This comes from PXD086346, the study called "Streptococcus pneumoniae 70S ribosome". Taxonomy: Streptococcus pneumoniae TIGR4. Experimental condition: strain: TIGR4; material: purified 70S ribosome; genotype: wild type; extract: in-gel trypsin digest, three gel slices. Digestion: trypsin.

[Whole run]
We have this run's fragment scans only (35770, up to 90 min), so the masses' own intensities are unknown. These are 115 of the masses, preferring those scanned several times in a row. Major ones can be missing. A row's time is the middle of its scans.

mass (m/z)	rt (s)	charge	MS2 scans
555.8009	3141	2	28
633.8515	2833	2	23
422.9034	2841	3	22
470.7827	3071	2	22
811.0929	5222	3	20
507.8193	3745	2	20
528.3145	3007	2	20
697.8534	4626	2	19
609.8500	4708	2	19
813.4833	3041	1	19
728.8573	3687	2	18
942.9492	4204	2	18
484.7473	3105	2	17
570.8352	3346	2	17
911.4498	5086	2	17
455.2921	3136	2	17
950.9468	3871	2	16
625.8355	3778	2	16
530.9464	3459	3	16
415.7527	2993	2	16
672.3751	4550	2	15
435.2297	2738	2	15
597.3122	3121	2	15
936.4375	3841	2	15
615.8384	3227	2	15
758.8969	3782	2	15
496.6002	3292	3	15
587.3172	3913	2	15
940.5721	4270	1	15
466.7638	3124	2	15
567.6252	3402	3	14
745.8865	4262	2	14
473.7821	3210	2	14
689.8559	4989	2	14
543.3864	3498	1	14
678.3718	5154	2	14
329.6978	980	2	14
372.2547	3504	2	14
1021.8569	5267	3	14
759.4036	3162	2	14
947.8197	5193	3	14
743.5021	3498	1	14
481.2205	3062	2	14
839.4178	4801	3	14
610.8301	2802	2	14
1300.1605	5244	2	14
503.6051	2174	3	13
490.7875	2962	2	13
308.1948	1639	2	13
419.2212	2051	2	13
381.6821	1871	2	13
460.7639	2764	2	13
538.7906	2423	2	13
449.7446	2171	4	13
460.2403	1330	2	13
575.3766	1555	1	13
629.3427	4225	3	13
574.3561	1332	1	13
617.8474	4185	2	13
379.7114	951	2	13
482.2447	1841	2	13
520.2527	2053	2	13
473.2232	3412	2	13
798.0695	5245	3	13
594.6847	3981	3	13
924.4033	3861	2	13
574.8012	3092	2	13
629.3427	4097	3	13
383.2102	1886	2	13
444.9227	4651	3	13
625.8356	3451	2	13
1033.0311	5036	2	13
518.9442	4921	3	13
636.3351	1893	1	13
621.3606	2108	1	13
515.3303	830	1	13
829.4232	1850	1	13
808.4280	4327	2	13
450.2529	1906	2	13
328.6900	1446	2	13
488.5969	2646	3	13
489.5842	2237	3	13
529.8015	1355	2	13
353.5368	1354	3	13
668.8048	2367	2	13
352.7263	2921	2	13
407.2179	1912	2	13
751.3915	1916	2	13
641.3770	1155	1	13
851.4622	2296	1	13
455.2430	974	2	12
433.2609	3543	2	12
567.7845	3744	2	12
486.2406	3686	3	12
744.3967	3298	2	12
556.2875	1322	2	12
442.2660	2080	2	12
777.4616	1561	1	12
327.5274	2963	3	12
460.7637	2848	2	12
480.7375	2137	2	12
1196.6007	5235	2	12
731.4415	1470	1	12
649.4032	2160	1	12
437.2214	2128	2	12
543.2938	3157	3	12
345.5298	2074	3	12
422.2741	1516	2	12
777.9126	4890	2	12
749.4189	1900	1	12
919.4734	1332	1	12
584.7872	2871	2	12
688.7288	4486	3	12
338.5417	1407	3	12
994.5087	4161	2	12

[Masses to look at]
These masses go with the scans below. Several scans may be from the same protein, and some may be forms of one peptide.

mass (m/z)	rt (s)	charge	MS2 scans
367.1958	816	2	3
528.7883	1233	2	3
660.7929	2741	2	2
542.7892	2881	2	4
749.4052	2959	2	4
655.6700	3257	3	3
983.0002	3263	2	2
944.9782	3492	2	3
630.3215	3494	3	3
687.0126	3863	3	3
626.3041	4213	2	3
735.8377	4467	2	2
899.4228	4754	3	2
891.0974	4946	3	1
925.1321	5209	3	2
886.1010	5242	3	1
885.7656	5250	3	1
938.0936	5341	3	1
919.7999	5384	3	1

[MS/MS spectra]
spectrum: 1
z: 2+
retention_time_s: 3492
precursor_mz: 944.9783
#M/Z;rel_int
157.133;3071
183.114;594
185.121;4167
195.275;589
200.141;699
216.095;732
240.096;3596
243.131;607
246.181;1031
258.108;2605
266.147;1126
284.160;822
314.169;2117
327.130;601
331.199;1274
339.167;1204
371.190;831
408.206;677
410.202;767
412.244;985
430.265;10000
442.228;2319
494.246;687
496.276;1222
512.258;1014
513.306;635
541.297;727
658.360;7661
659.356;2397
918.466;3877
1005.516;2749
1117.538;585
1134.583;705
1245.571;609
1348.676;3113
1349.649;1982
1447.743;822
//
Suggested sequence: ALEQVSQQSPYPMPSVK
Probability correct: 99%
What each peak is: 246.181 [y2], 430.265 [y4], 658.360 [y6], 918.466 [y8], 1005.516 [y9], 1348.676 [y12], 1447.743 [y13], 314.169 [b3], 442.228 [b4], 541.297 [b5], 494.246 [y9-18^2], 157.133 [a2], 513.306 [a5], 240.096 [internal EQ-18], 258.108 [internal EQ], 284.160 [internal PSV], 371.190 [internal LEQ]

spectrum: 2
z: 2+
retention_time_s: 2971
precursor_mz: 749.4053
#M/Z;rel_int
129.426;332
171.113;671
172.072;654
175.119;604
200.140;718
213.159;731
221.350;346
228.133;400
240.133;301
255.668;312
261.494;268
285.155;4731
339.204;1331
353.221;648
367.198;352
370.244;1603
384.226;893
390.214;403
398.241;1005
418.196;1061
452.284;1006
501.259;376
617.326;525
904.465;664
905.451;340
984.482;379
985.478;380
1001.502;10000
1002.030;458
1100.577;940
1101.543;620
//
Suggested sequence: LGNIVPGTEQVSQR
Probability correct: 99%
What each peak is: 175.119 [y1], 390.214 [y3], 617.326 [y5], 904.465 [y8], 1001.502 [y9], 501.259 [y9^2], 1100.577 [y10], 171.113 [b2], 285.155 [b3], 398.241 [b4], 984.482 [y9-17], 370.244 [a4], 172.072 [internal GN], 200.140 [internal NI-28], 213.159 [internal IV], 228.133 [internal NI], 384.226 [internal GNIV], 985.478 [y9-17 M+1]

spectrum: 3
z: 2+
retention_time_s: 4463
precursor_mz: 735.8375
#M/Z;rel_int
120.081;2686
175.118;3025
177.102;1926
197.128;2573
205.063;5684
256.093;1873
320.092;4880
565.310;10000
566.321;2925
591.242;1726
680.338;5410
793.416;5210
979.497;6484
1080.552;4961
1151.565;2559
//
Suggested sequence: M(+15.99)GDATWLDYLNR
Probability correct: 99%
What each peak is: 175.118 [y1], 565.310 [y4], 680.338 [y5], 793.416 [y6], 979.497 [y7], 1080.552 [y8], 1151.565 [y9], 205.063 [b2], 320.092 [b3], 256.093 [b3-64]

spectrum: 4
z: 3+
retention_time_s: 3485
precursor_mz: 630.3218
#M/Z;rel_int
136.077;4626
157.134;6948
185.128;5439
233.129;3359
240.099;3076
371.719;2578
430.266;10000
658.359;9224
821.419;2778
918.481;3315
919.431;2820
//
The same neutral mass as scan 1, in a different charge state and at about the same time. The peaks in common include that scan's y4, y6 and y8.
Suggested sequence: ALEQVSQQSPYPMPSVK
Probability correct: 90%
What each peak is: 430.266 [y4], 658.359 [y6], 821.419 [y7], 918.481 [y8], 185.128 [b2], 157.134 [a2], 136.077 [imm Y]

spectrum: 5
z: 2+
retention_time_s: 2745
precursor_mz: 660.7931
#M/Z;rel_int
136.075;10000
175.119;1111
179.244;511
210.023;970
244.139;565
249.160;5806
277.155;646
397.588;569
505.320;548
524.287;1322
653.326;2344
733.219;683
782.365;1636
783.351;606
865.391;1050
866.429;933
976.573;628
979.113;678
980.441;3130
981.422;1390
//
Suggested sequence: YLDM(+15.99)EESYVR
Probability correct: 99%
What each peak is: 175.119 [y1], 524.287 [y4], 653.326 [y5], 782.365 [y6], 277.155 [b2], 249.160 [a2], 136.075 [imm Y]

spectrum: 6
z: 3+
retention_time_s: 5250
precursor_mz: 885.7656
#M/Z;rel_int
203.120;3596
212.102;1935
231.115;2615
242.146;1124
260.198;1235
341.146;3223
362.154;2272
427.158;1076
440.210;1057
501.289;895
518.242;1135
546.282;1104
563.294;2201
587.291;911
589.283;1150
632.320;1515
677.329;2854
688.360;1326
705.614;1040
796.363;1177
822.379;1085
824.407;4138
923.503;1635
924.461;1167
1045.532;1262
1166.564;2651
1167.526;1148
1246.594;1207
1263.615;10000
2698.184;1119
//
Suggested sequence: VMMLAAAIDNNTFPGGEVFNSSELK
Probability correct: 90%
What each peak is: 260.198 [y2], 563.294 [y5], 824.407 [y7], 1166.564 [y11], 1263.615 [y12], 632.320 [y12^2], 231.115 [b2], 362.154 [b3], 546.282 [b5], 688.360 [b7], 518.242 [y9-17^2], 1246.594 [y12-17], 203.120 [a2], 212.102 [internal PGG], 341.146 [internal PGGE], 440.210 [internal PGGEV]

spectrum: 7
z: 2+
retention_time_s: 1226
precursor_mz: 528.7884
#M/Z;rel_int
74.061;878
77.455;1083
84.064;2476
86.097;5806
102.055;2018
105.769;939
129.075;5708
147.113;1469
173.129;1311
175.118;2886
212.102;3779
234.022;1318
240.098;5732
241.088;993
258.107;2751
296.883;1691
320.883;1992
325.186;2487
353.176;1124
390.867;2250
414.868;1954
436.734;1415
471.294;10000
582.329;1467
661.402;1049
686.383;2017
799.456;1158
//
Suggested sequence: EQLSQPNLK
Probability correct: 99%
What each peak is: 147.113 [y1], 471.294 [y4], 686.383 [y6], 799.456 [y7], 258.107 [b2], 582.329 [y5-17], 240.098 [b2-18], 353.176 [b3-18], 102.055 [a1], 212.102 [internal PN], 325.186 [internal PNL], 86.097 [imm L/I]

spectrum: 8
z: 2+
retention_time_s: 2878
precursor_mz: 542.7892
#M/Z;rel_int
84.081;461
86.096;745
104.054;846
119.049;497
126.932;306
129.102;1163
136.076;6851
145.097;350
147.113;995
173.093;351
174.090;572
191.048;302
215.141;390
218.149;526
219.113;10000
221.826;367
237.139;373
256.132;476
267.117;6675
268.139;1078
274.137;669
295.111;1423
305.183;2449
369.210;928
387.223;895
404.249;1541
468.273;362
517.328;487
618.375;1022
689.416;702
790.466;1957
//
Suggested sequence: YMTATLVSAK
Probability correct: 99%
What each peak is: 147.113 [y1], 218.149 [y2], 305.183 [y3], 404.249 [y4], 517.328 [y5], 618.375 [y6], 689.416 [y7], 790.466 [y8], 295.111 [b2], 129.102 [y1-18], 387.223 [y4-17], 267.117 [a2], 145.097 [internal TA-28], 173.093 [internal TA], 274.137 [internal TAT], 84.081 [imm K-17], 86.096 [imm L/I], 104.054 [imm M], 136.076 [imm Y]

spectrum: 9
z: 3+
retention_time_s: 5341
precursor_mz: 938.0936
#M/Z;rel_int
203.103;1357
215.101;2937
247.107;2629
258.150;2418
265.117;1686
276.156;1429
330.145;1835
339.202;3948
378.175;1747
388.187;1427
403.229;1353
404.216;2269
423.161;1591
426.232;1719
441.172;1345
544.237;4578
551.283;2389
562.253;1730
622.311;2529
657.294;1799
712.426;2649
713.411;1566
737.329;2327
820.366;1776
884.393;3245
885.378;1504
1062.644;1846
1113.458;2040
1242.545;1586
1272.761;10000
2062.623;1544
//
Suggested sequence: DVYTTISSPLQSFMETQMDSFQEK
Probability correct: 65%
Also possible: DVYTTISSPLQSFMETQM(+15.99)DAFQEK [20%]; DVYTTLSSPLQSFMETQM(+15.99)DAFQEK [5%]
What each peak is for the first candidate: 276.156 [y2], 404.216 [y3], 551.283 [y4], 884.393 [y7], 1242.545 [y10], 215.101 [b2], 258.150 [y2-18], 562.253 [b5-18], 339.202 [internal PLQ]

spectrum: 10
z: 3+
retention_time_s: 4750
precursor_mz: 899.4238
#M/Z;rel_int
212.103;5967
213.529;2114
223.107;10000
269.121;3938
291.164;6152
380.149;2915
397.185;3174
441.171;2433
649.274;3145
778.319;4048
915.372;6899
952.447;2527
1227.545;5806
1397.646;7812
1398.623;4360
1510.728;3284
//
Suggested sequence: SYPNGQFASSFIGLAQLHENEDGSK
Probability correct: 90%
What each peak is: 291.164 [y3], 649.274 [y6], 778.319 [y7], 915.372 [y8], 1227.545 [y11], 1397.646 [y13], 1510.728 [y14], 223.107 [a2], 212.103 [internal PN], 269.121 [internal PNG]

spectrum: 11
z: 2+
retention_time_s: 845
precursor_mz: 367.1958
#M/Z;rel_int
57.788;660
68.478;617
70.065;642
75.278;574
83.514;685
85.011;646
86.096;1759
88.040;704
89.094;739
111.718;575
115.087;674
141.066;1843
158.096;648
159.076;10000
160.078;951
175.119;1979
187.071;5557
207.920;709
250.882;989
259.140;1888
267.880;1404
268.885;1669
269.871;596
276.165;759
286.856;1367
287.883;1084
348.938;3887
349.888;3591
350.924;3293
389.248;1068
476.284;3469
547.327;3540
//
Suggested sequence: DAASLTR
Probability correct: 99%
What each peak is: 175.119 [y1], 276.165 [y2], 389.248 [y3], 476.284 [y4], 547.327 [y5], 187.071 [b2], 259.140 [y2-17], 88.040 [a1], 159.076 [a2], 86.096 [imm L/I], 160.078 [a2 M+1]

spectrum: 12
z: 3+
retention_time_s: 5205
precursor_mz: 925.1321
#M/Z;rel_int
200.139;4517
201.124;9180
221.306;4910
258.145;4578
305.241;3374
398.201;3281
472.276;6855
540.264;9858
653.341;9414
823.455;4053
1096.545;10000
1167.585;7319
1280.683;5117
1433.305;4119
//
Suggested sequence: SLLGTSGM(+15.99)ESSLNSILAGTDGIITYEK
Probability correct: 90%
What each peak is: 540.264 [y4], 653.341 [y5], 823.455 [y7], 1096.545 [y10], 1167.585 [y11], 1280.683 [y12], 201.124 [b2], 472.276 [b5], 258.145 [y2-18]

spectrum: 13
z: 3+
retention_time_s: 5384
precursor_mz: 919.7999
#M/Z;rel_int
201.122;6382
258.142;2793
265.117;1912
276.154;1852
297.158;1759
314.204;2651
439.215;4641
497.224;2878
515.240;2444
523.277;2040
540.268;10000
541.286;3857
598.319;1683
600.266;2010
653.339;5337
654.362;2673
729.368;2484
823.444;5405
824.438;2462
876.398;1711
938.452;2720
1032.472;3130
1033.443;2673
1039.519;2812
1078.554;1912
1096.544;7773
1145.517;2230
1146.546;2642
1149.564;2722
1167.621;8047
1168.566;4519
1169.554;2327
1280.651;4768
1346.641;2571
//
Relative to scan 12, the neutral mass is about 16.00 Da lighter. Shared peaks include scan 12's b2, y4, y5, y7 and y10.
Suggested sequence: SLLGTSGMESSLNSILAGTDGIITYEK
Probability correct: 90%
What each peak is: 276.154 [y2], 439.215 [y3], 540.268 [y4], 653.339 [y5], 823.444 [y7], 1039.519 [y9], 1096.544 [y10], 1280.651 [y12], 201.122 [b2], 314.204 [b3], 876.398 [b9], 258.142 [y2-18], 1078.554 [y10-18], 1149.564 [y11-18], 541.286 [b6-18], 598.319 [b7-18], 729.368 [b8-18], 1032.472 [b11-18], 1145.517 [b12-18], 1346.641 [b14-18], 265.117 [internal TY]

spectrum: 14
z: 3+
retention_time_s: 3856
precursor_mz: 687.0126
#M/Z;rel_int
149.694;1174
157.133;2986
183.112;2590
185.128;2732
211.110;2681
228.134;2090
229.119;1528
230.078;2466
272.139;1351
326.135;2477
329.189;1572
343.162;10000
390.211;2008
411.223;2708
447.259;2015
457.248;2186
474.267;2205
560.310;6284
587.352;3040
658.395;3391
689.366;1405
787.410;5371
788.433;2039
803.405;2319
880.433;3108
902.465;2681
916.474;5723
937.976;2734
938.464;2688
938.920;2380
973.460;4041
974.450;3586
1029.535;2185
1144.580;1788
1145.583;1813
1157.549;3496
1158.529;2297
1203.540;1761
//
Suggested sequence: IADATIRDWDVNEGLTGGR
Probability correct: 90%
What each peak is: 390.211 [y4], 560.310 [y6], 689.366 [y7], 803.405 [y8], 902.465 [y9], 880.433 [y16^2], 973.460 [y18^2], 185.128 [b2], 1157.549 [b10], 272.139 [y3-17], 157.133 [a2], 343.162 [internal VNE]

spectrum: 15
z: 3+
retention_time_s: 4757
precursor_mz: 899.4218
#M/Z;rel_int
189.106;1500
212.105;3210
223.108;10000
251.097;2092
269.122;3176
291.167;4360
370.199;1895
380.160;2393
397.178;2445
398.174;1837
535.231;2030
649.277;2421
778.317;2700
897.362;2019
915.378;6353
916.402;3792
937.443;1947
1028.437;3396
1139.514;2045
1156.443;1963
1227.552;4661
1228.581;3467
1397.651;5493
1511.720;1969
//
Same precursor as scan 10 and at about the same time. Recurring here: scan 10's y3, y6, y7, y8, y11 and y13.
Suggested sequence: SYPNGQFASSFIGLAQLHENEDGSK
Probability correct: 90%
What each peak is: 291.167 [y3], 535.231 [y5], 649.277 [y6], 778.317 [y7], 915.378 [y8], 1227.552 [y11], 1397.651 [y13], 251.097 [b2], 897.362 [y8-18], 223.108 [a2], 269.122 [internal PNG], 397.178 [internal PNGQ]

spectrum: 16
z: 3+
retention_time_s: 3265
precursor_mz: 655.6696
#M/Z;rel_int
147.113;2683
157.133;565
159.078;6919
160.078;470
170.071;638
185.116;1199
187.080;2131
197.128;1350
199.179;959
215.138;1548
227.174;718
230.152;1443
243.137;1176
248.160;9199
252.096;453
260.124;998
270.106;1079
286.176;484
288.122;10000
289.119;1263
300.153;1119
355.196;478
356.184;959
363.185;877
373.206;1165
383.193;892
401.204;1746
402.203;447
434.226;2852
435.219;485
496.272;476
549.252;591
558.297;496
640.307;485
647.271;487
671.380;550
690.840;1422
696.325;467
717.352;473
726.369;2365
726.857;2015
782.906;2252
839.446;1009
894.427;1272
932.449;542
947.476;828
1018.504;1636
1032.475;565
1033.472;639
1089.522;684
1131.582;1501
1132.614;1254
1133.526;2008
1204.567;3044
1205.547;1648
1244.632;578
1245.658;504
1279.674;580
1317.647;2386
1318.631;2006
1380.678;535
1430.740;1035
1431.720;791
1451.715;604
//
Suggested sequence: TGEILATTQRPTFDADTK
Probability correct: 99%
What each peak is: 147.113 [y1], 248.160 [y2], 363.185 [y3], 434.226 [y4], 549.252 [y5], 696.325 [y6], 894.427 [y8], 640.307 [y11^2], 1380.678 [y12], 690.840 [y12^2], 1451.715 [y13], 726.369 [y13^2], 782.906 [y14^2], 839.446 [y15^2], 159.078 [b2], 288.122 [b3], 401.204 [b4], 230.152 [y2-18], 717.352 [y13-18^2], 270.106 [b3-18], 383.193 [b4-18], 496.272 [b5-18], 260.124 [a3], 199.179 [internal IL-28], 215.138 [internal EI-28], 227.174 [internal IL], 243.137 [internal EI], 286.176 [internal LAT], 402.203 [internal ATTQ], 647.271 [internal PTFDAD]

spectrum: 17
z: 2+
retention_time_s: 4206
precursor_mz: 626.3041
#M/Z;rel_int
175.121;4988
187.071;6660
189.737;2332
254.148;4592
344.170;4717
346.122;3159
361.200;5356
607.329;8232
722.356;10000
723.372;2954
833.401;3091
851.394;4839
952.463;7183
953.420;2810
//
Suggested sequence: EGITEDFVWR
Probability correct: 99%
What each peak is: 175.121 [y1], 361.200 [y2], 607.329 [y4], 722.356 [y5], 851.394 [y6], 952.463 [y7], 187.071 [b2], 344.170 [y2-17], 833.401 [y6-18], 346.122 [internal TED]

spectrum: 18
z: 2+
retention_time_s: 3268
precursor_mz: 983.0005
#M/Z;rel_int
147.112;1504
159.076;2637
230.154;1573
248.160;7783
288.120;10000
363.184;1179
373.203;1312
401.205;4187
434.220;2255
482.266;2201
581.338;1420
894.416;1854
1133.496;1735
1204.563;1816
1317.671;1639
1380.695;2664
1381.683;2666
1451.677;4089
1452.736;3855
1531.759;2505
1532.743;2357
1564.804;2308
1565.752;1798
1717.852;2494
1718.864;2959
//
The same neutral mass as scan 16, at another charge and at about the same time. Shared peaks include that scan's b3, b4, y1, y2, y3, y4, y8 and y12.
Suggested sequence: TGEILATTQRPTFDADTK
Probability correct: 99%
What each peak is: 147.112 [y1], 248.160 [y2], 363.184 [y3], 434.220 [y4], 894.416 [y8], 1380.695 [y12], 1564.804 [y14], 159.076 [b2], 288.120 [b3], 401.205 [b4], 1531.759 [b14], 1717.852 [b16], 230.154 [y2-18], 1718.864 [b16 M+1]

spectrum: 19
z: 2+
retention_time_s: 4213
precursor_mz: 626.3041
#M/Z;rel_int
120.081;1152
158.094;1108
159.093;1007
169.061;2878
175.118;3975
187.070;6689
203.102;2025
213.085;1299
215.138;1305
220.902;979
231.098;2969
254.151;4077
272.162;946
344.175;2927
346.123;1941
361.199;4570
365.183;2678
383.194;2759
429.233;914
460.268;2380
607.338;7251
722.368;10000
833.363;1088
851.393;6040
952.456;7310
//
The same precursor as scan 17 and at about the same time. The peaks in common include scan 17's b2, y1, y2, y4, y5, y6 and y7.
Suggested sequence: EGITEDFVWR
Probability correct: 99%
What each peak is: 175.118 [y1], 361.199 [y2], 460.268 [y3], 607.338 [y4], 722.368 [y5], 851.393 [y6], 952.456 [y7], 187.070 [b2], 158.094 [y1-17], 344.175 [y2-17], 169.061 [b2-18], 383.194 [b4-18], 272.162 [a3], 203.102 [internal TE-28], 215.138 [internal IT], 231.098 [internal TE], 346.123 [internal TED], 120.081 [imm F], 159.093 [imm W]

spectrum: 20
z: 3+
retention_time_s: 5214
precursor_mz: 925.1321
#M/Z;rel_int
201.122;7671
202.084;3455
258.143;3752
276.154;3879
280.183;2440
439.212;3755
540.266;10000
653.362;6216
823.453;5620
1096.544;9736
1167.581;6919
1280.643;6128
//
The same precursor as scan 12 and at about the same time. Shared peaks include that scan's b2, y4, y7, y10 and y11.
Suggested sequence: SLLGTSGM(+15.99)ESSLNSILAGTDGIITYEK
Probability correct: 90%
What each peak is: 276.154 [y2], 439.212 [y3], 540.266 [y4], 823.453 [y7], 1096.544 [y10], 1167.581 [y11], 201.122 [b2], 258.143 [y2-18]

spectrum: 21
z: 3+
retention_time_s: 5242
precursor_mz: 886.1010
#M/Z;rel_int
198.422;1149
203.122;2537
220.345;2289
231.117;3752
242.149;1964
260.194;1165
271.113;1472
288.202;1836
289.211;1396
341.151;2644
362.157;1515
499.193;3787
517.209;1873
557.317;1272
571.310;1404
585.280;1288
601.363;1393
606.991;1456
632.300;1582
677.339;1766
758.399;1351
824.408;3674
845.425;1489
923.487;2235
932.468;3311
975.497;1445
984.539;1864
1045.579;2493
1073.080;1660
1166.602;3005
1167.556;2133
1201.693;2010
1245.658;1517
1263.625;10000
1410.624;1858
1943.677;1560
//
Suggested sequence: VMMLAAAIDNNTFPGGEVFNSSELK selected as M+1
Probability correct: 90%
What each peak is: 260.194 [y2], 677.339 [y6], 824.408 [y7], 923.487 [y8], 1263.625 [y12], 231.117 [b2], 362.157 [b3], 203.122 [a2]

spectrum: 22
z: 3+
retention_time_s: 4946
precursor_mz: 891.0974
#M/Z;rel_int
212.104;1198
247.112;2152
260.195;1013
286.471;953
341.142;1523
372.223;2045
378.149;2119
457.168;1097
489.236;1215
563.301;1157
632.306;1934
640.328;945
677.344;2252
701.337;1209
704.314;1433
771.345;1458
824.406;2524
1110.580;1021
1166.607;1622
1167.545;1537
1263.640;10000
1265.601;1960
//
Against scan 6, the neutral mass is about 16.00 Da heavier. Shared peaks include that scan's y2, y5, y7, y12 and y12^2. Moved by the same mass: that scan's b2 to 247.112, b3 to 378.149.
Suggested sequence: VM(+15.99)MLAAAIDNNTFPGGEVFNSSELK
Probability correct: 75%
Also possible: VMM(+15.99)LAAAIDNNTFPGGEVFNSSELK [15%]
Localization is not certain.
What each peak is for the first candidate: 260.195 [y2], 563.301 [y5], 677.344 [y6], 824.406 [y7], 1263.640 [y12], 632.306 [y12^2], 247.112 [b2], 378.149 [b3], 212.104 [internal PGG], 341.142 [internal PGGE]

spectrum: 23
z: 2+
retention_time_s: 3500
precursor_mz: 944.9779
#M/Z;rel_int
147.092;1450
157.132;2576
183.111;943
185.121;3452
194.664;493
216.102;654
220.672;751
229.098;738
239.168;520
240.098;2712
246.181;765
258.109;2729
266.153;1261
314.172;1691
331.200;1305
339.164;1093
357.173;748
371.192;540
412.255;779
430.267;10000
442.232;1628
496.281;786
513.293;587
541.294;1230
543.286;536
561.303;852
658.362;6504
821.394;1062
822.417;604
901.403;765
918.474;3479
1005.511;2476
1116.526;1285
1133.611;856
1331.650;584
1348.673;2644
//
Same precursor as scan 1 and at about the same time. The peaks in common include that scan's b4, b5, y2, y4, y6, y8, y9 and y12.
Suggested sequence: ALEQVSQQSPYPMPSVK
Probability correct: 99%
What each peak is: 246.181 [y2], 430.267 [y4], 561.303 [y5], 658.362 [y6], 918.474 [y8], 1005.511 [y9], 1348.673 [y12], 314.172 [b3], 442.232 [b4], 541.294 [b5], 412.255 [y4-18], 543.286 [y5-18], 1116.526 [y10-17], 1331.650 [y12-17], 157.132 [a2], 240.098 [internal EQ-18], 258.109 [internal EQ], 371.192 [internal LEQ]

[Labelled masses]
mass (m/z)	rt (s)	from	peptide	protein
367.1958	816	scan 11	DAASLTR	pbpX
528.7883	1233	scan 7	EQLSQPNLK	pbpX
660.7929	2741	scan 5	YLDM(+15.99)EESYVR	pbpX
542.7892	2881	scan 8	YMTATLVSAK	pbpX
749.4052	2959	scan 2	LGNIVPGTEQVSQR	pbpX
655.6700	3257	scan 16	TGEILATTQRPTFDADTK	pbpX
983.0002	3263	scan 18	TGEILATTQRPTFDADTK	pbpX
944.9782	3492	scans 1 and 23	ALEQVSQQSPYPMPSVK	pbpX
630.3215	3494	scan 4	ALEQVSQQSPYPMPSVK	pbpX
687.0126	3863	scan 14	IADATIRDWDVNEGLTGGR	pbpX
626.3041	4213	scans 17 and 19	EGITEDFVWR	pbpX
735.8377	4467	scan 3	M(+15.99)GDATWLDYLNR	pbpX
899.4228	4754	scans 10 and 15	SYPNGQFASSFIGLAQLHENEDGSK	pbpX
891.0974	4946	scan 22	VM(+15.99)MLAAAIDNNTFPGGEVFNSSELK (site uncertain)	pbpX
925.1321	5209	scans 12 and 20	SLLGTSGM(+15.99)ESSLNSILAGTDGIITYEK	pbpX
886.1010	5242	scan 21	VMMLAAAIDNNTFPGGEVFNSSELK selected as M+1	pbpX
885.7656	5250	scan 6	VMMLAAAIDNNTFPGGEVFNSSELK	pbpX
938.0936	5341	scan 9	DVYTTISSPLQSFMETQMDSFQEK (uncertain)	-
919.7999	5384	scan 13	SLLGTSGMESSLNSILAGTDGIITYEK	pbpX

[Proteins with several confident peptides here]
- Scans 1, 2, 3, 4, 5, 6, 7, 8, 10, 11, 12, 13, 14, 15, 16, 17, 18, 19, 20, 21, 22 and 23: 13 peptides of Penicillin-binding protein 2x (pbpX, P14677). These scans cover residues 129-147, 187-238, 241-254, 288-325, 341-384, 407-418, 506-512 and 626-642 of its 750 residues.